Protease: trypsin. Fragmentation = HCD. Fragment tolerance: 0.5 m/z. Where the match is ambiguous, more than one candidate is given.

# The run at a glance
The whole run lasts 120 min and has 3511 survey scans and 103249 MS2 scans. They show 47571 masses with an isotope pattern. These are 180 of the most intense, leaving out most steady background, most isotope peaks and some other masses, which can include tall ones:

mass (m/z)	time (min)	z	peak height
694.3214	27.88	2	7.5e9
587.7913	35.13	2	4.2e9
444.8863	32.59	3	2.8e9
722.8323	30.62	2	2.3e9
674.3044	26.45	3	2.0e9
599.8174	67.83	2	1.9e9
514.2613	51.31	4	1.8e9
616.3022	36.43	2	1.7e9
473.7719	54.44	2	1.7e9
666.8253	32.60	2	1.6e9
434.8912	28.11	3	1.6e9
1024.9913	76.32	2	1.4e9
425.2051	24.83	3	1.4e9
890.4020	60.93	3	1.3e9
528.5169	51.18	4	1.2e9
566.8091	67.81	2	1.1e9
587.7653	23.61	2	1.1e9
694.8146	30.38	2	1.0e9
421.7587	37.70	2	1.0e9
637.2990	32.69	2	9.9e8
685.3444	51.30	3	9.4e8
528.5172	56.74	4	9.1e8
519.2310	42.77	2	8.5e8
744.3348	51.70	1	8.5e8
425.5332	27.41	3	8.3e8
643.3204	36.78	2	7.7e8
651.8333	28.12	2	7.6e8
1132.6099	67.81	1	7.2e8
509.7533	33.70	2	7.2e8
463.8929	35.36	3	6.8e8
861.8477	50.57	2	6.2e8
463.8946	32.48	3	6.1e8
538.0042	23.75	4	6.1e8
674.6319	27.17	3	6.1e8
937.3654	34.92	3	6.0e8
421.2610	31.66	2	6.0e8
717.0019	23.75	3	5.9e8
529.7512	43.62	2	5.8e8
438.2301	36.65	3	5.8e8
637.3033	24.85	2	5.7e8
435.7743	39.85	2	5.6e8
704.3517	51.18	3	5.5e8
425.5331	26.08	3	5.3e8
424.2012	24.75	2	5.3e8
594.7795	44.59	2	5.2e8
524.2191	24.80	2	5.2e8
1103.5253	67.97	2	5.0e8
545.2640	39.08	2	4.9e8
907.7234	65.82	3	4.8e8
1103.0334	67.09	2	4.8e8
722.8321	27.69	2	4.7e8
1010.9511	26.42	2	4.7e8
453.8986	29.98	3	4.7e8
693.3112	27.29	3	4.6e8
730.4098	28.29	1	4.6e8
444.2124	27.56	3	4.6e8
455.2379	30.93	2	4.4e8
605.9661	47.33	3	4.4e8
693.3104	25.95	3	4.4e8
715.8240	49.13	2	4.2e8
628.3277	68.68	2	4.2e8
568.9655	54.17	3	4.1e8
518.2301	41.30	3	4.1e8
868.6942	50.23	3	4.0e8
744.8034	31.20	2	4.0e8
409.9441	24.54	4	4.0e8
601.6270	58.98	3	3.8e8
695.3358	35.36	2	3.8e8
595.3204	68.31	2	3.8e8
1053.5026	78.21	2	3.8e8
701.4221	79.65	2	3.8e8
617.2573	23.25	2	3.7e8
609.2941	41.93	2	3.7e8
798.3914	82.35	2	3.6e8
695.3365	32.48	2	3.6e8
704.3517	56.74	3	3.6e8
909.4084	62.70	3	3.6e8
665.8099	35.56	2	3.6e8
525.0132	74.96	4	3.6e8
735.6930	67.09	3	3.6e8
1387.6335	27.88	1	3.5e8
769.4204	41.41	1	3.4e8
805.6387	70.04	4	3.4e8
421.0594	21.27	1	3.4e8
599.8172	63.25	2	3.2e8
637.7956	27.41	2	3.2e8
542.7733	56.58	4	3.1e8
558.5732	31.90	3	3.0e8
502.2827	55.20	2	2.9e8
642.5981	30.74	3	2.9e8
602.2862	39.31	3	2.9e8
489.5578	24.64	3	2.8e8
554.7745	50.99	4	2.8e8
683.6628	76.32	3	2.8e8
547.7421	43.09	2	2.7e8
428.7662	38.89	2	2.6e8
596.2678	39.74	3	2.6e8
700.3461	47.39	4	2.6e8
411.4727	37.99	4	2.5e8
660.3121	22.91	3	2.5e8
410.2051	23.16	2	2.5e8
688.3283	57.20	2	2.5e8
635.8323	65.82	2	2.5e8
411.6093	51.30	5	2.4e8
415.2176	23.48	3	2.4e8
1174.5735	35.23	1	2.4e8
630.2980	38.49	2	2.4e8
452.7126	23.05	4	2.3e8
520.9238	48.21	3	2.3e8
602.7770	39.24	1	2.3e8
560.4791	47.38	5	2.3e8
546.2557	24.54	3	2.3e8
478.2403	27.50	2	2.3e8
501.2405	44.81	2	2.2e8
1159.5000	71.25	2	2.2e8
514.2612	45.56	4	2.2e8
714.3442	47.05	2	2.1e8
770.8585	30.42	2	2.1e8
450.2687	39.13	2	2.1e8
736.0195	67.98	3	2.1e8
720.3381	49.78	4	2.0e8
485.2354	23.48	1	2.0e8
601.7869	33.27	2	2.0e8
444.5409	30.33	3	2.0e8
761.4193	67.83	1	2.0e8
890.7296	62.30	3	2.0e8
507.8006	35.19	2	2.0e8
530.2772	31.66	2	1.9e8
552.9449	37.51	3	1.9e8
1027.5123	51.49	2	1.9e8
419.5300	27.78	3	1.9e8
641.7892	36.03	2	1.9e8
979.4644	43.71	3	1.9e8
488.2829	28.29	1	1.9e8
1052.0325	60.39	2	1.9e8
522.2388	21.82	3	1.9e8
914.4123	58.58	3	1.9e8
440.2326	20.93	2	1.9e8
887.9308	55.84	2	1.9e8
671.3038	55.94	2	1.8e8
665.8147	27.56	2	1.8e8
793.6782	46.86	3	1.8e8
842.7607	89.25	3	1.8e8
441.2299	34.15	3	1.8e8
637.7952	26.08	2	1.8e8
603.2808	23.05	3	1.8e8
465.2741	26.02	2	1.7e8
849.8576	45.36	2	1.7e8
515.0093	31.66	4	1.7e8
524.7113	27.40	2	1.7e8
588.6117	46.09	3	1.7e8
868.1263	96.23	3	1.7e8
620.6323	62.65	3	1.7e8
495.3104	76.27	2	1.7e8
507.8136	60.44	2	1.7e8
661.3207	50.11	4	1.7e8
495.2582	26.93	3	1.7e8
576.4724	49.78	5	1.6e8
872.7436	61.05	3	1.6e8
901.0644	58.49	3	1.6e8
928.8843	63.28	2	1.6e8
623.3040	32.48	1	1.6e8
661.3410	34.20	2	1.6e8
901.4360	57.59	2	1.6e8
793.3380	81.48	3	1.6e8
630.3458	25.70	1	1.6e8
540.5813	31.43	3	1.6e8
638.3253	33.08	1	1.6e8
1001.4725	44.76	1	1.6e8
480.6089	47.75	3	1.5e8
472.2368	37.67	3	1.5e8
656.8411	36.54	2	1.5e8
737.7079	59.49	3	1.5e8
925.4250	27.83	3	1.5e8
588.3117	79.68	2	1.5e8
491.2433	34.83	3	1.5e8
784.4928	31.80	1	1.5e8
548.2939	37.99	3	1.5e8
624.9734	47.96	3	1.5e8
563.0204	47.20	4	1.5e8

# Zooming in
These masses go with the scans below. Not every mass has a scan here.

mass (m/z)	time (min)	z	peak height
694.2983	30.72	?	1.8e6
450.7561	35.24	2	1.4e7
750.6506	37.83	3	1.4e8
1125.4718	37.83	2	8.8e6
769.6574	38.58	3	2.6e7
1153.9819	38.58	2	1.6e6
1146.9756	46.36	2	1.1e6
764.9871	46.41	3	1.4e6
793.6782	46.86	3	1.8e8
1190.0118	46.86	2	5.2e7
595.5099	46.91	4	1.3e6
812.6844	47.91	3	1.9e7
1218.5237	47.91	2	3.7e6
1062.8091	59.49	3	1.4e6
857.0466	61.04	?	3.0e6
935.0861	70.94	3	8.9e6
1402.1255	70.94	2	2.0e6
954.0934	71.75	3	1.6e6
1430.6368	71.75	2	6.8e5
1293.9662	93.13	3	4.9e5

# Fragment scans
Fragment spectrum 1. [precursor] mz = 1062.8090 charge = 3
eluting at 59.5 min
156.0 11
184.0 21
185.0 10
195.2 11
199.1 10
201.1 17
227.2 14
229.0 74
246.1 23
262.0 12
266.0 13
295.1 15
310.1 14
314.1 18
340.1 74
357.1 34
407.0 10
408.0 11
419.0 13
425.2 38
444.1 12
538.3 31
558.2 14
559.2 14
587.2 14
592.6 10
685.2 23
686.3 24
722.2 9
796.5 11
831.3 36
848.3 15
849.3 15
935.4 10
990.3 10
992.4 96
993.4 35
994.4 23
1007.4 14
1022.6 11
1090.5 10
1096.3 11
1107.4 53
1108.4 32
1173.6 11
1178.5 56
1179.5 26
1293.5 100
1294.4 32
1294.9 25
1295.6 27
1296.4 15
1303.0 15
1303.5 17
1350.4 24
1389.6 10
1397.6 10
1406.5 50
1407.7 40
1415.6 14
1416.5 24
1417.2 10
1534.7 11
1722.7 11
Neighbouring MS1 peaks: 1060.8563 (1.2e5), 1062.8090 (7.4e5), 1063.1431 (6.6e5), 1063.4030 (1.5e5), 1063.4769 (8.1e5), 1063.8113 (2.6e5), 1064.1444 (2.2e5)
Likeliest peptide: [Carbamidomethyl]-NGQPESEDKYGTTTSQLDADGSYFLYSR
Confidence in the match: 60%
Next best: none of these - 40%
Labelled peaks: 262.0 -> y2; 425.2 -> y3; 538.3 -> y4; 685.2 -> y5; 848.3 -> y6; 935.4 -> y7; 992.4 -> y8; 1107.4 -> y9; 1178.5 -> y10; 1293.5 -> y11; 1406.5 -> y12; 1534.7 -> y13; 1722.7 -> y15; 1303.0 -> y23(2+); 1415.6 -> y25(2+); 229.0 -> b2; 357.1 -> b3; 831.3 -> y6-NH3; 1090.5 -> y9-NH3; 1389.6 -> y12-NH3; 340.1 -> b3-NH3; 201.1 -> a2; 993.4 -> y8 13C; 1108.4 -> y9 13C; 1179.5 -> y10 13C; 1294.4 -> y11 13C

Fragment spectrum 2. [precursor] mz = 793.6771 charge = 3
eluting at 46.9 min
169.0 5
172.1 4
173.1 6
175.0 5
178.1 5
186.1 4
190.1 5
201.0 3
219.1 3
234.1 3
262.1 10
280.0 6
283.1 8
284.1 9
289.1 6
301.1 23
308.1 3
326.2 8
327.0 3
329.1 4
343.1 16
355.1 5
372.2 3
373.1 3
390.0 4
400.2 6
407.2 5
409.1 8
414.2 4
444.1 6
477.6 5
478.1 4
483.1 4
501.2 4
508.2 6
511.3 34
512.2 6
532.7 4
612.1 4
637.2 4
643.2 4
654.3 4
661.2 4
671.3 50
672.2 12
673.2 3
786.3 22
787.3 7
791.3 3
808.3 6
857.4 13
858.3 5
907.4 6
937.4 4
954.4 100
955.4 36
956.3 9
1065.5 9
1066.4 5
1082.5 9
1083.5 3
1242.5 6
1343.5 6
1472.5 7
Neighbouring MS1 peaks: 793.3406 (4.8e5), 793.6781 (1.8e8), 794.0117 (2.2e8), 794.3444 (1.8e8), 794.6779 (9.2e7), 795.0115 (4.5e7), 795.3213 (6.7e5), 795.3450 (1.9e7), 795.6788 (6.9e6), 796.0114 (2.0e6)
Likeliest peptide: DGQVTC[Carbamidomethyl]FVETC[Carbamidomethyl]QPADC[Carbamidomethyl]PAPAR
Confidence in the match: 99%
Next best: none
Labelled peaks: 175.0 -> y1; 343.1 -> y3; 172.1 -> y3(2+); 414.2 -> y4; 511.3 -> y5; 671.3 -> y6; 786.3 -> y7; 857.4 -> y8; 954.4 -> y9; 1082.5 -> y10; 1242.5 -> y11; 1343.5 -> y12; 1472.5 -> y13; 173.1 -> b2; 301.1 -> b3; 400.2 -> b4; 501.2 -> b5; 661.2 -> b6; 808.3 -> b7; 907.4 -> b8; 326.2 -> y3-NH3; 654.3 -> y6-NH3; 937.4 -> y9-NH3; 1065.5 -> y10-NH3; 532.7 -> y10-H2O(2+); 283.1 -> b3-H2O; 284.1 -> b3-NH3; 483.1 -> b5-H2O; 643.2 -> b6-H2O; 791.3 -> b7-NH3; 372.2 -> a4; 512.2 -> y5 13C; 787.3 -> y7 13C; 858.3 -> y8 13C; 955.4 -> y9 13C; 1066.4 -> y10-NH3 13C; 1083.5 -> y10 13C

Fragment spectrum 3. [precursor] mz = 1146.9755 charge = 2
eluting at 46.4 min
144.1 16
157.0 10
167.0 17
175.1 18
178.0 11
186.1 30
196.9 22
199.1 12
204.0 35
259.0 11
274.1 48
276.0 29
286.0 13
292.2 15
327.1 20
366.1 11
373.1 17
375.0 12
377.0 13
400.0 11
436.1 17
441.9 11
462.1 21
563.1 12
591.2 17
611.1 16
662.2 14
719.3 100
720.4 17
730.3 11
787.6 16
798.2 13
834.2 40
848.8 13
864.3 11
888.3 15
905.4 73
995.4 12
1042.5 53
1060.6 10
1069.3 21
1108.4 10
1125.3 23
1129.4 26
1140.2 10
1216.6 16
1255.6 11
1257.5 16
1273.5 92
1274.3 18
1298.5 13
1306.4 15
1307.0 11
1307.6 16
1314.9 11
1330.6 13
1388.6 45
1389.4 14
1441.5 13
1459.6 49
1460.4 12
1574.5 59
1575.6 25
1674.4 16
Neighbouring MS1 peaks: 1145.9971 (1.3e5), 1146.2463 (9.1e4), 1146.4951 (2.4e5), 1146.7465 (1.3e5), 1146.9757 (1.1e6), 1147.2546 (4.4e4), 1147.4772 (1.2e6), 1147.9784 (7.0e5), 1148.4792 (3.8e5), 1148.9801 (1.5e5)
Likeliest peptide: [Carbamyl]-LSTDC[Carbamidomethyl]VDADGSSHADGAEWTR
Confidence in the match: 60%
Next best: none of these - 40%
Labelled peaks: 175.1 -> y1; 276.0 -> y2; 462.1 -> y3; 591.2 -> y4; 662.2 -> y5; 719.3 -> y6; 1042.5 -> y9; 1129.4 -> y10; 1216.6 -> y11; 1273.5 -> y12; 1388.6 -> y13; 1459.6 -> y14; 157.0 -> b1; 1255.6 -> y12-H2O; 327.1 -> b3-H2O; 1441.5 -> b14-H2O; 730.3 -> y14(2+) or b14(2+); 834.2 -> b7 or y7; 888.3 -> y8-NH3 or b8-NH3; 905.4 -> y8 or b8; 1574.5 -> y15 or b15; 720.4 -> y6 13C; 1389.4 -> y13 13C; 1460.4 -> y14 13C

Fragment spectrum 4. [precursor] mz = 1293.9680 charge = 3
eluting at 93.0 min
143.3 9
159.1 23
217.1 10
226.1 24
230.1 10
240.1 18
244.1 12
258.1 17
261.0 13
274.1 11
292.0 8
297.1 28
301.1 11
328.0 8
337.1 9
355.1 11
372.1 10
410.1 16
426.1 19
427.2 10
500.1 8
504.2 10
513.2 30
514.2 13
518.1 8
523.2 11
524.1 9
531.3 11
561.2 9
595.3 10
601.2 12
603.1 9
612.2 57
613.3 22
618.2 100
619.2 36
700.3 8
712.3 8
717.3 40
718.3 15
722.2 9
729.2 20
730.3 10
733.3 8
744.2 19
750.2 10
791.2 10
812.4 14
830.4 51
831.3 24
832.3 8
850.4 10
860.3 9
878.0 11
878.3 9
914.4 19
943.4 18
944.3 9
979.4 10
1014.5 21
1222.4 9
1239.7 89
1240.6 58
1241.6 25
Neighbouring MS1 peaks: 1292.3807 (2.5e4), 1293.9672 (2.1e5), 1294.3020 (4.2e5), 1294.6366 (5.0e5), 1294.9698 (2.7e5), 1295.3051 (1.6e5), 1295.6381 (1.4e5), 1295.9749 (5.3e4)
Likeliest peptide: [Carbamidomethyl]-LSWSVVQGPFDSFVVQYQDTDGQPQALLVGGDQNK
Confidence in the match: 35%
Next best: none of these - 65%
Labelled peaks: 261.0 -> y2; 504.2 -> y4; 561.2 -> y5; 618.2 -> y6; 717.3 -> y7; 830.4 -> y8; 943.4 -> y9; 1014.5 -> y10; 1239.7 -> y12; 878.3 -> y17(2+); 258.1 -> b2; 531.3 -> b4; 729.2 -> b6; 914.4 -> b8; 372.1 -> y3-NH3; 601.2 -> y6-NH3; 700.3 -> y7-NH3; 812.4 -> y8-H2O; 240.1 -> b2-H2O; 426.1 -> b3-H2O; 513.2 -> b4-H2O; 612.2 -> b5-H2O; 230.1 -> a2; 159.1 -> imm. W; 514.2 -> b4-H2O 13C; 613.3 -> b5-H2O 13C; 619.2 -> y6 13C; 718.3 -> y7 13C; 730.3 -> b6 13C; 831.3 -> y8 13C; 944.3 -> y9 13C; 1240.6 -> y12 13C

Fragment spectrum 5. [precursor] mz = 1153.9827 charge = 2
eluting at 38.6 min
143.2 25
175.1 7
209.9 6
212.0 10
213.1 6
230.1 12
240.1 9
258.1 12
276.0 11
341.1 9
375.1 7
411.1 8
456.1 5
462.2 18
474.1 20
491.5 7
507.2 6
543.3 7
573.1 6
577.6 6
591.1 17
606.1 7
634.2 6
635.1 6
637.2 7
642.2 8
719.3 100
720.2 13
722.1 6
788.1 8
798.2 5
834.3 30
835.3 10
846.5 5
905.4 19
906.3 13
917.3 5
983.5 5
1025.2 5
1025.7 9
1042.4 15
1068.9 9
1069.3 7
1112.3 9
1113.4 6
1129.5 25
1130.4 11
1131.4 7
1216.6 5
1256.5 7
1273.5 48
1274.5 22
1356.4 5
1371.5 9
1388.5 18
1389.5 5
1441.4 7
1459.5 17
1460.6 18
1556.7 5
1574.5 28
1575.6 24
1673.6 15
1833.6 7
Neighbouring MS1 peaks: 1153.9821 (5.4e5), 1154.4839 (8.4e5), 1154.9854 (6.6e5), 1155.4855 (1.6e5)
Likeliest peptide: [Carbamidomethyl]-LSTDC[Carbamidomethyl]VDADGSSHADGAEWTR
Confidence in the match: 85%
Next best: none of these - 15%
Labelled peaks: 175.1 -> y1; 276.0 -> y2; 462.2 -> y3; 591.1 -> y4; 719.3 -> y6; 834.3 -> y7; 905.4 -> y8; 1042.4 -> y9; 1129.5 -> y10; 1216.6 -> y11; 1273.5 -> y12; 637.2 -> y12(2+); 1388.5 -> y13; 1459.5 -> y14; 1574.5 -> y15; 1673.6 -> y16; 1833.6 -> y17; 917.3 -> y17(2+); 1025.7 -> y19(2+); 1068.9 -> y20(2+); 258.1 -> b2; 474.1 -> b4; 634.2 -> b5; 573.1 -> y4-H2O; 1112.3 -> y10-NH3; 1256.5 -> y12-NH3; 1371.5 -> y13-NH3; 1441.4 -> y14-H2O; 1556.7 -> y15-H2O; 240.1 -> b2-H2O; 341.1 -> b3-H2O; 456.1 -> b4-H2O; 230.1 -> a2; 606.1 -> a5; 720.2 -> y6 13C; 835.3 -> y7 13C; 906.3 -> y8 13C; 1113.4 -> y10-NH3 13C; 1130.4 -> y10 13C; 1274.5 -> y12 13C; 1389.5 -> y13 13C; 1460.6 -> y14 13C; 1575.6 -> y15 13C

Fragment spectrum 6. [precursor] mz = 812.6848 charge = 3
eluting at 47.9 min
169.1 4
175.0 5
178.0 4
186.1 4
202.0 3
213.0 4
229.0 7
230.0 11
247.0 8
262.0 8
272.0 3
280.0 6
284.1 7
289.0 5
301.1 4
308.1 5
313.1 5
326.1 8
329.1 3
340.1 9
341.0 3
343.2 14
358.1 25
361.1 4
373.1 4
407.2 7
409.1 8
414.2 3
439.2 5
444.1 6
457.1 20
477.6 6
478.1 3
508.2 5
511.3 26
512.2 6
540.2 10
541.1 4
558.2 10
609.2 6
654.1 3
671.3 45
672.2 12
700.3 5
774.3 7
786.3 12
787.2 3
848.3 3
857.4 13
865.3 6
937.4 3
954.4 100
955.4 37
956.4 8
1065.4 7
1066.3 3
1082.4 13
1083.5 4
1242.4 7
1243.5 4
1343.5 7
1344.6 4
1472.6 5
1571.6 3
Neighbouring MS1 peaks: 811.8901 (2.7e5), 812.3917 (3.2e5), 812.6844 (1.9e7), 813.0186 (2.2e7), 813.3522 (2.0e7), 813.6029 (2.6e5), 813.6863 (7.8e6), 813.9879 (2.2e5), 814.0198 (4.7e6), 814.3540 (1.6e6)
Likeliest peptide: [Carbamidomethyl]-DGQVTC[Carbamidomethyl]FVETC[Carbamidomethyl]QPADC[Carbamidomethyl]PAPAR
Confidence in the match: 40%
Next best: D[Carbamidomethyl]GQVTC[Carbamidomethyl]FVETC[Carbamidomethyl]QPADC[Carbamidomethyl]PAPAR - 25%; none of these - 35%
The doubt is over which residue is modified.
Labelled peaks for the first candidate: 175.0 -> y1; 343.2 -> y3; 414.2 -> y4; 511.3 -> y5; 671.3 -> y6; 786.3 -> y7; 857.4 -> y8; 954.4 -> y9; 477.6 -> y9(2+); 1082.4 -> y10; 1242.4 -> y11; 1343.5 -> y12; 1472.6 -> y13; 1571.6 -> y14; 230.0 -> b2; 358.1 -> b3; 457.1 -> b4; 558.2 -> b5; 865.3 -> b7; 326.1 -> y3-NH3; 654.1 -> y6-NH3; 937.4 -> y9-NH3; 340.1 -> b3-H2O; 439.2 -> b4-H2O; 540.2 -> b5-H2O; 700.3 -> b6-H2O; 848.3 -> b7-NH3; 202.0 -> a2; 512.2 -> y5 13C; 787.2 -> y7 13C; 955.4 -> y9 13C; 1083.5 -> y10 13C; 1243.5 -> y11 13C; 1344.6 -> y12 13C

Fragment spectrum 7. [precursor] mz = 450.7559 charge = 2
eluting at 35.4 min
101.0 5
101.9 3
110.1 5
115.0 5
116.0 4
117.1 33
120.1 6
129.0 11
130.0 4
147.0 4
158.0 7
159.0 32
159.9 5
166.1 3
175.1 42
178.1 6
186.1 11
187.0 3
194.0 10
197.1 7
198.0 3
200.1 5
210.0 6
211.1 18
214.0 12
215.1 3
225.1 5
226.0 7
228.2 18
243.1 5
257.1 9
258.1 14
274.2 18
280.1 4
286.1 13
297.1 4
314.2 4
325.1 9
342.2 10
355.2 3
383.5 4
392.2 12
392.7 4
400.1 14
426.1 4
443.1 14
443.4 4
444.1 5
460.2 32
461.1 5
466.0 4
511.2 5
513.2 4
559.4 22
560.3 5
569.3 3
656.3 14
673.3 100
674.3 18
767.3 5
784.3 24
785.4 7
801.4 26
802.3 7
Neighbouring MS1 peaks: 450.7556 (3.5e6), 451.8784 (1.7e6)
Likeliest peptide: VQNVWVR
Confidence in the match: 99%
Next best: none
Labelled peaks: 175.1 -> y1; 274.2 -> y2; 460.2 -> y3; 559.4 -> y4; 673.3 -> y5; 801.4 -> y6; 228.2 -> b2; 342.2 -> b3; 158.0 -> y1-NH3; 257.1 -> y2-NH3; 656.3 -> y5-NH3; 210.0 -> b2-H2O; 211.1 -> b2-NH3; 325.1 -> b3-NH3; 200.1 -> a2; 314.2 -> a3; 159.0 -> imm. W; 461.1 -> y3 13C; 560.3 -> y4 13C; 674.3 -> y5 13C; 802.3 -> y6 13C

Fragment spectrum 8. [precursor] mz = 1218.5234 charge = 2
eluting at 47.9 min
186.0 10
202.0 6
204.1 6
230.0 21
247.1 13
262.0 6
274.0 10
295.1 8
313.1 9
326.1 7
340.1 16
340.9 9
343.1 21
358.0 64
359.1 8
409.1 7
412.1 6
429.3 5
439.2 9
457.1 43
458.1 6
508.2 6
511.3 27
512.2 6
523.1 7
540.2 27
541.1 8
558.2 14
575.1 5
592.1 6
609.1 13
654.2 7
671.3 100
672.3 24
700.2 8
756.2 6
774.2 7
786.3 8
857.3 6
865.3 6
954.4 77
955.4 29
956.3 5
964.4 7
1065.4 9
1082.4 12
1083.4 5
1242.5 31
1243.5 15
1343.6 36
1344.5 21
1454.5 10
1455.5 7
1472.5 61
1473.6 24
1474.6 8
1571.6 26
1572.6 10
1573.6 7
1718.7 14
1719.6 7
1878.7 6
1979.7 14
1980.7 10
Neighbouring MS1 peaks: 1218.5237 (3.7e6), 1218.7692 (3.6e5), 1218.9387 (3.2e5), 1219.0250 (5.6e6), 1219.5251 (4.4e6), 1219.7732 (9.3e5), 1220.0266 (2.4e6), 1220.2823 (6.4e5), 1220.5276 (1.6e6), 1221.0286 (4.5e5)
Compared with scan 2, the neutral mass is about 57.02 Da heavier. Recurring here: scan 2's y6, y7, y8, y9, y10, y11, y12 and y13. Shifted by that mass: scan 2's b2 to 230.0, b3 to 358.0, b4 to 457.1, b5 to 558.2, b7 to 865.3.
Likeliest peptide: [Carbamidomethyl]-DGQVTC[Carbamidomethyl]FVETC[Carbamidomethyl]QPADC[Carbamidomethyl]PAPAR
Confidence in the match: 60%
Next best: D[Carbamidomethyl]GQVTC[Carbamidomethyl]FVETC[Carbamidomethyl]QPADC[Carbamidomethyl]PAPAR - 10%; none of these - 30%
The doubt is over which residue is modified.
Labelled peaks for the first candidate: 343.1 -> y3; 511.3 -> y5; 671.3 -> y6; 786.3 -> y7; 857.3 -> y8; 954.4 -> y9; 1082.4 -> y10; 1242.5 -> y11; 1343.6 -> y12; 1472.5 -> y13; 1571.6 -> y14; 1718.7 -> y15; 1878.7 -> y16; 1979.7 -> y17; 230.0 -> b2; 358.0 -> b3; 457.1 -> b4; 558.2 -> b5; 865.3 -> b7; 964.4 -> b8; 326.1 -> y3-NH3; 654.2 -> y6-NH3; 340.1 -> b3-H2O; 439.2 -> b4-H2O; 540.2 -> b5-H2O; 700.2 -> b6-H2O; 202.0 -> a2; 429.3 -> a4; 1065.4 -> a9 or y10-NH3; 1454.5 -> a12 or y13-H2O; 359.1 -> b3 13C; 458.1 -> b4 13C; 512.2 -> y5 13C; 672.3 -> y6 13C; 955.4 -> y9 13C; 1083.4 -> y10 13C; 1243.5 -> y11 13C; 1344.5 -> y12 13C; 1473.6 -> y13 13C; 1572.6 -> y14 13C; 1719.6 -> y15 13C; 1980.7 -> y17 13C

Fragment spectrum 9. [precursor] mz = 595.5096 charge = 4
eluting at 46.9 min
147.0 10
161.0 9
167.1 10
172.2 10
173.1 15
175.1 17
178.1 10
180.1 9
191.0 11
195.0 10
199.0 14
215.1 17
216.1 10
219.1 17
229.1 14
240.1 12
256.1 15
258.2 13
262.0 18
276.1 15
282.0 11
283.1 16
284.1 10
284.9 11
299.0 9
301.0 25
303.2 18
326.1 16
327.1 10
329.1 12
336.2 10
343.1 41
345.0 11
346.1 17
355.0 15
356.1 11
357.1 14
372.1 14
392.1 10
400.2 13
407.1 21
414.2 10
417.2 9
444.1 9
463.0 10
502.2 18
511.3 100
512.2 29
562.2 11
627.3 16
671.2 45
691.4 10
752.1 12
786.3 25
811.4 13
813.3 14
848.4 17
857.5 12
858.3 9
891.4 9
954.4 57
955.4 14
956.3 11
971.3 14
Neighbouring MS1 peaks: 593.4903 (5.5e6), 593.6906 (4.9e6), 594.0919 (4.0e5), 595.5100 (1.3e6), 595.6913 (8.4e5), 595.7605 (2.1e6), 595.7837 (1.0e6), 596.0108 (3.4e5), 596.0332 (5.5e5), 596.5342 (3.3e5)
Same neutral mass as scan 2, at another charge and at about the same time. The peaks in common include that scan's y3, y3(2+), y4, y5, y6, y7, y8 and y9.
Likeliest peptide: DGQVTC[Carbamidomethyl]FVETC[Carbamidomethyl]QPADC[Carbamidomethyl]PAPAR
Confidence in the match: 99%
Next best: none
Labelled peaks: 175.1 -> y1; 343.1 -> y3; 172.2 -> y3(2+); 414.2 -> y4; 511.3 -> y5; 671.2 -> y6; 336.2 -> y6(2+); 786.3 -> y7; 857.5 -> y8; 954.4 -> y9; 400.2 -> b4; 229.1 -> y2-NH3; 326.1 -> y3-NH3; 283.1 -> b3-H2O; 512.2 -> y5 13C; 955.4 -> y9 13C

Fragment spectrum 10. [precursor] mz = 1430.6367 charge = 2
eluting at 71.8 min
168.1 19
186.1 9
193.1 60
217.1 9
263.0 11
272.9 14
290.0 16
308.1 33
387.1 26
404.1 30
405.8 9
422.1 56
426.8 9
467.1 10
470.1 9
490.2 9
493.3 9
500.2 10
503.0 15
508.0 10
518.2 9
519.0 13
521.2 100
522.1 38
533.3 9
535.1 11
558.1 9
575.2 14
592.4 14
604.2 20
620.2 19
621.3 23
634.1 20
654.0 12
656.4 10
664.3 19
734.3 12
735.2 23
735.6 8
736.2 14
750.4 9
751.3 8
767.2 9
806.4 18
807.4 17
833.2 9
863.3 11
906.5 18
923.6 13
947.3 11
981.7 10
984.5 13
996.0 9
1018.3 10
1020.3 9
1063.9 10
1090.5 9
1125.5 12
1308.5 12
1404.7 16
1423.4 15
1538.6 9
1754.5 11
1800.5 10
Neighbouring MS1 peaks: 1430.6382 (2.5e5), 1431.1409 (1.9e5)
Likeliest peptide: [Carbamidomethyl]-YSNVVFLEVDVDDC[Carbamidomethyl]QDVAAEC[Carbamidomethyl]EVK
Confidence in the match: 75%
Next best: none of these - 25%
Labelled peaks: 535.1 -> y4; 664.3 -> y5; 735.2 -> y6; 806.4 -> y7; 1020.3 -> y9; 1308.5 -> y11; 1423.4 -> y12; 1538.6 -> y13; 308.1 -> b2; 422.1 -> b3; 521.2 -> b4; 620.2 -> b5; 767.2 -> b6; 518.2 -> y4-NH3; 290.0 -> b2-H2O; 404.1 -> b3-H2O; 750.4 -> b6-NH3; 863.3 -> b7-NH3; 1090.5 -> b9-H2O; 193.1 -> a1; 522.1 -> b4 13C

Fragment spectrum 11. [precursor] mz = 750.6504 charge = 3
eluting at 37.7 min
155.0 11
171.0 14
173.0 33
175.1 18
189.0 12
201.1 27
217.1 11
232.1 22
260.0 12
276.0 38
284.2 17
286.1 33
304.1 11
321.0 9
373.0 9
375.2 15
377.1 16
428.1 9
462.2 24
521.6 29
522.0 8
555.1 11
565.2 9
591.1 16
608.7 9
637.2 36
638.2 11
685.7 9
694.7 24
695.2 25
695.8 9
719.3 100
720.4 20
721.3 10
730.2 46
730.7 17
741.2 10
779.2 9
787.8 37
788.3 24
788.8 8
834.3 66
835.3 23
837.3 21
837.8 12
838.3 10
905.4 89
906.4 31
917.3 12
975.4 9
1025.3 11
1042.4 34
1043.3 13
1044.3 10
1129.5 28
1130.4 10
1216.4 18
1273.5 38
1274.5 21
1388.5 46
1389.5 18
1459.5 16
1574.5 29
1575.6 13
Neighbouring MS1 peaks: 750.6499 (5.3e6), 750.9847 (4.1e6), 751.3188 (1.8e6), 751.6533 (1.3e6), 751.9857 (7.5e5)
Against scan 5, this peptide measures about 57.02 Da lighter. Recurring here: that scan's y10, y11, y12, y12(2+), y13, y14, y15 and y17(2+). Moved by the same mass: that scan's b2 to 201.1.
Likeliest peptide: LSTDC[Carbamidomethyl]VDADGSSHADGAEWTR
Confidence in the match: 99%
Next best: none
Labelled peaks: 175.1 -> y1; 276.0 -> y2; 462.2 -> y3; 591.1 -> y4; 719.3 -> y6; 834.3 -> y7; 905.4 -> y8; 1042.4 -> y9; 521.6 -> y9(2+); 1129.5 -> y10; 565.2 -> y10(2+); 1216.4 -> y11; 608.7 -> y11(2+); 1273.5 -> y12; 637.2 -> y12(2+); 1388.5 -> y13; 695.2 -> y13(2+); 1459.5 -> y14; 730.2 -> y14(2+); 1574.5 -> y15; 787.8 -> y15(2+); 837.3 -> y16(2+); 917.3 -> y17(2+); 201.1 -> b2; 685.7 -> y13-H2O(2+); 284.2 -> b3-H2O; 173.0 -> a2; 1025.3 -> y19(2+) or y9-NH3; 720.4 -> y6 13C; 835.3 -> y7 13C; 906.4 -> y8 13C; 1043.3 -> y9 13C; 1130.4 -> y10 13C; 1274.5 -> y12 13C; 1389.5 -> y13 13C; 1575.6 -> y15 13C

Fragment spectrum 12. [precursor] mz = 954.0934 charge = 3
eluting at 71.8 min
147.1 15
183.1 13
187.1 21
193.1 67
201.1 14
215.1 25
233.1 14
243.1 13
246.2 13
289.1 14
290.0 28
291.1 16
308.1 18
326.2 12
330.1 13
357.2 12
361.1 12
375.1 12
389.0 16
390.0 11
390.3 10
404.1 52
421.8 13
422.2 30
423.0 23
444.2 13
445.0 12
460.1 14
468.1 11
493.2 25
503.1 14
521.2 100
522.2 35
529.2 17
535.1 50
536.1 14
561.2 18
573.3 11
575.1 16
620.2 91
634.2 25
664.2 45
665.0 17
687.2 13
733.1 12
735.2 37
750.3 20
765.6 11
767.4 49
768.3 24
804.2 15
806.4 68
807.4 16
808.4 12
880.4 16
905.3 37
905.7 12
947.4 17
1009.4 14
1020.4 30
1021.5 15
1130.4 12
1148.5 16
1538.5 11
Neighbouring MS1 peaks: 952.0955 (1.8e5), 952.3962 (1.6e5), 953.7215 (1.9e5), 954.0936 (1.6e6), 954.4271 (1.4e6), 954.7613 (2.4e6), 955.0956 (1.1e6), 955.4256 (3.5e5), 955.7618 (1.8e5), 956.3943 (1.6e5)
Likeliest peptide: [Carbamidomethyl]-YSNVVFLEVDVDDC[Carbamidomethyl]QDVAAEC[Carbamidomethyl]EVK
Confidence in the match: 70%
Next best: none of these - 30%
Labelled peaks: 147.1 -> y1; 246.2 -> y2; 375.1 -> y3; 535.1 -> y4; 664.2 -> y5; 735.2 -> y6; 806.4 -> y7; 905.3 -> y8; 1020.4 -> y9; 1148.5 -> y10; 1538.5 -> y13; 308.1 -> b2; 422.2 -> b3; 521.2 -> b4; 620.2 -> b5; 767.4 -> b6; 880.4 -> b7; 1009.4 -> b8; 357.2 -> y3-H2O; 1130.4 -> y10-H2O; 290.0 -> b2-H2O; 404.1 -> b3-H2O; 503.1 -> b4-H2O; 750.3 -> b6-NH3; 193.1 -> a1; 493.2 -> a4; 522.2 -> b4 13C; 536.1 -> y4 13C; 665.0 -> y5 13C; 768.3 -> b6 13C; 807.4 -> y7 13C; 1021.5 -> y9 13C

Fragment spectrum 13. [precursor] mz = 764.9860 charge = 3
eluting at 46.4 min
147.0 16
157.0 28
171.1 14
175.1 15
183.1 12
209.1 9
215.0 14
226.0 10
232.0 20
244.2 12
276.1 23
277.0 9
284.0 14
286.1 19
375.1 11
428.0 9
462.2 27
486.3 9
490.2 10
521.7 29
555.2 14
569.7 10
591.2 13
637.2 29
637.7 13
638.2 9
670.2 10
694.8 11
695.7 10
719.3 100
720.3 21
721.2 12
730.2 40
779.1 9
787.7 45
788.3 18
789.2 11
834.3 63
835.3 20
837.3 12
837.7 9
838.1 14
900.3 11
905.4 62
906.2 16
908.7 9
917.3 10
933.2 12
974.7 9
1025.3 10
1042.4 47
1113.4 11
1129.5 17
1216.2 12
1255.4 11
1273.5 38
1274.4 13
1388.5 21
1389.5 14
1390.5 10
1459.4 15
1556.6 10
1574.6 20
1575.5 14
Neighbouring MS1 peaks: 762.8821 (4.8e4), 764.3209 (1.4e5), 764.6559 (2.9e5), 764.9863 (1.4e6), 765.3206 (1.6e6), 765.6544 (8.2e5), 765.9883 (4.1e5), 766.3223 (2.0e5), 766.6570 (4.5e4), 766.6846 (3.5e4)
Relative to scan 5, this peptide measures about 14.01 Da lighter. Shared peaks include scan 5's y3, y4, y9, y10, y12, y12(2+), y17(2+) and y19(2+). Moved by the same mass: that scan's b2 to 244.2.
Likeliest peptide: [Carbamyl]-LSTDC[Carbamidomethyl]VDADGSSHADGAEWTR
Confidence in the match: 75%
Next best: none of these - 25%
Labelled peaks: 175.1 -> y1; 276.1 -> y2; 462.2 -> y3; 591.2 -> y4; 1042.4 -> y9; 521.7 -> y9(2+); 1129.5 -> y10; 1273.5 -> y12; 637.2 -> y12(2+); 837.3 -> y16(2+); 917.3 -> y17(2+); 1025.3 -> y19(2+); 157.0 -> b1; 244.2 -> b2; 226.0 -> b2-H2O; 694.8 -> b13(2+) or y13(2+); 719.3 -> y6 or b6; 730.2 -> y14(2+) or b14(2+); 787.7 -> y15(2+) or b15(2+); 834.3 -> y7 or b7; 905.4 -> y8 or b8; 1388.5 -> y13 or b13; 1459.4 -> b14 or y14; 1556.6 -> y15-H2O or b15-H2O; 1574.6 -> y15 or b15; 1274.4 -> y12 13C

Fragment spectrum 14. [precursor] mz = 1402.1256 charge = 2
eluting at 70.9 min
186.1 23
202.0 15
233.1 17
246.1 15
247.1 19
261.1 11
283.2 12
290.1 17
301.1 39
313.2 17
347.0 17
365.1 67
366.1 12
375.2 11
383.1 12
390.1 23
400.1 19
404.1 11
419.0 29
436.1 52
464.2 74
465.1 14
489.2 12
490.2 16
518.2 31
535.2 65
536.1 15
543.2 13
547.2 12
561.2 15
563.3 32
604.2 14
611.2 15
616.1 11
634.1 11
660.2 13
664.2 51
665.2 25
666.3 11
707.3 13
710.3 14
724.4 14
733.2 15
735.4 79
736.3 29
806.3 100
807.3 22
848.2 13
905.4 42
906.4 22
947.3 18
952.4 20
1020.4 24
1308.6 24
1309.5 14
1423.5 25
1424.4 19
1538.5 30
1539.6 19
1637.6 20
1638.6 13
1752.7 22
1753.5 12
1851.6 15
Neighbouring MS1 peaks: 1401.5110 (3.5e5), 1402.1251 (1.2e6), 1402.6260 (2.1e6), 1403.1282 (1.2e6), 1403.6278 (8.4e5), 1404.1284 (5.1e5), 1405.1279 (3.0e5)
Likeliest peptide: YSNVVFLEVDVDDC[Carbamidomethyl]QDVAAEC[Carbamidomethyl]EVK
Confidence in the match: 99%
Next best: none
Labelled peaks: 246.1 -> y2; 375.2 -> y3; 535.2 -> y4; 664.2 -> y5; 735.4 -> y6; 806.3 -> y7; 905.4 -> y8; 1020.4 -> y9; 1308.6 -> y11; 1423.5 -> y12; 1538.5 -> y13; 1637.6 -> y14; 1752.7 -> y15; 1851.6 -> y16; 365.1 -> b3; 464.2 -> b4; 563.3 -> b5; 710.3 -> b6; 952.4 -> b8; 518.2 -> y4-NH3; 233.1 -> b2-H2O; 347.0 -> b3-H2O; 436.1 -> a4; 366.1 -> b3 13C; 465.1 -> b4 13C; 536.1 -> y4 13C; 665.2 -> y5 13C; 736.3 -> y6 13C; 807.3 -> y7 13C; 906.4 -> y8 13C; 1309.5 -> y11 13C; 1424.4 -> y12 13C; 1539.6 -> y13 13C; 1753.5 -> y15 13C

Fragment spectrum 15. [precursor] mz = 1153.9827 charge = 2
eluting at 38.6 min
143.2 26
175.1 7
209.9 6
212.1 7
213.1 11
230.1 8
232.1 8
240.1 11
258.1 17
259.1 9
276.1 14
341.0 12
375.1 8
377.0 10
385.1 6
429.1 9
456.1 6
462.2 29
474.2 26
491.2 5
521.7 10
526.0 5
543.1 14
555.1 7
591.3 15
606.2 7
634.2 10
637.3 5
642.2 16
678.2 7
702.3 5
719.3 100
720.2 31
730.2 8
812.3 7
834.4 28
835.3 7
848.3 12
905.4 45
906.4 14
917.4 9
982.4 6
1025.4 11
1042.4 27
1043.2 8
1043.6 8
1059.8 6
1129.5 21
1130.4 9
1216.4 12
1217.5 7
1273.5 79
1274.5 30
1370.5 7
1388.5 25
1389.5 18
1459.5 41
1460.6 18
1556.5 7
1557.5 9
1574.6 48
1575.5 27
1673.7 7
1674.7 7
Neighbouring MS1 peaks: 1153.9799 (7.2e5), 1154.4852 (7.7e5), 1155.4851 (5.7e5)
Same precursor as scan 5 and at about the same time. Shared peaks include scan 5's y11, y12, y12(2+), y13, y14, y15, y16 and y17(2+).
Likeliest peptide: [Carbamidomethyl]-LSTDC[Carbamidomethyl]VDADGSSHADGAEWTR
Confidence in the match: 65%
Next best: none of these - 35%
Labelled peaks: 175.1 -> y1; 276.1 -> y2; 462.2 -> y3; 591.3 -> y4; 719.3 -> y6; 834.4 -> y7; 905.4 -> y8; 1042.4 -> y9; 1129.5 -> y10; 1216.4 -> y11; 1273.5 -> y12; 637.3 -> y12(2+); 1388.5 -> y13; 1459.5 -> y14; 730.2 -> y14(2+); 1574.6 -> y15; 1673.7 -> y16; 917.4 -> y17(2+); 258.1 -> b2; 474.2 -> b4; 634.2 -> b5; 848.3 -> b7; 702.3 -> y6-NH3; 1370.5 -> y13-H2O; 1556.5 -> y15-H2O; 1557.5 -> y15-NH3; 1059.8 -> y20-H2O(2+); 240.1 -> b2-H2O; 456.1 -> b4-H2O; 143.2 -> a1; 230.1 -> a2; 606.2 -> a5; 1025.4 -> y9-NH3 or y19(2+); 720.2 -> y6 13C; 835.3 -> y7 13C; 906.4 -> y8 13C; 1043.2 -> y9 13C; 1130.4 -> y10 13C; 1217.5 -> y11 13C; 1274.5 -> y12 13C; 1389.5 -> y13 13C; 1460.6 -> y14 13C; 1575.5 -> y15 13C; 1674.7 -> y16 13C

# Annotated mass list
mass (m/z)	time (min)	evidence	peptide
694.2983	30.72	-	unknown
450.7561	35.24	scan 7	VQNVWVR
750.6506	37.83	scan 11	LSTDC[Carbamidomethyl]VDADGSSHADGAEWTR
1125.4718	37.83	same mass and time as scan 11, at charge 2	LSTDC[Carbamidomethyl]VDADGSSHADGAEWTR
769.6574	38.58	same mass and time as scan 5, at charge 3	[Carbamidomethyl]-LSTDC[Carbamidomethyl]VDADGSSHADGAEWTR
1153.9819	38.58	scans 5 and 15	[Carbamidomethyl]-LSTDC[Carbamidomethyl]VDADGSSHADGAEWTR
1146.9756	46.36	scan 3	[Carbamyl]-LSTDC[Carbamidomethyl]VDADGSSHADGAEWTR (uncertain)
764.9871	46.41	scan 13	[Carbamyl]-LSTDC[Carbamidomethyl]VDADGSSHADGAEWTR (uncertain)
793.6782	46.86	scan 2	DGQVTC[Carbamidomethyl]FVETC[Carbamidomethyl]QPADC[Carbamidomethyl]PAPAR
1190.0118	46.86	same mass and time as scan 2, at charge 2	DGQVTC[Carbamidomethyl]FVETC[Carbamidomethyl]QPADC[Carbamidomethyl]PAPAR
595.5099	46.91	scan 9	DGQVTC[Carbamidomethyl]FVETC[Carbamidomethyl]QPADC[Carbamidomethyl]PAPAR
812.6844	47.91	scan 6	[Carbamidomethyl]-DGQVTC[Carbamidomethyl]FVETC[Carbamidomethyl]QPADC[Carbamidomethyl]PAPAR (only a guess)
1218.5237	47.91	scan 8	[Carbamidomethyl]-DGQVTC[Carbamidomethyl]FVETC[Carbamidomethyl]QPADC[Carbamidomethyl]PAPAR (uncertain)
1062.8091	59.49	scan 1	[Carbamidomethyl]-NGQPESEDKYGTTTSQLDADGSYFLYSR (uncertain)
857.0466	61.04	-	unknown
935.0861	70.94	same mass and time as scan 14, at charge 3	YSNVVFLEVDVDDC[Carbamidomethyl]QDVAAEC[Carbamidomethyl]EVK
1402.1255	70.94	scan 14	YSNVVFLEVDVDDC[Carbamidomethyl]QDVAAEC[Carbamidomethyl]EVK
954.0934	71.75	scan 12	[Carbamidomethyl]-YSNVVFLEVDVDDC[Carbamidomethyl]QDVAAEC[Carbamidomethyl]EVK (uncertain)
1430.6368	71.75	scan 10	[Carbamidomethyl]-YSNVVFLEVDVDDC[Carbamidomethyl]QDVAAEC[Carbamidomethyl]EVK (uncertain)
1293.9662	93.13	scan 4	[Carbamidomethyl]-LSWSVVQGPFDSFVVQYQDTDGQPQALLVGGDQNK (only a guess)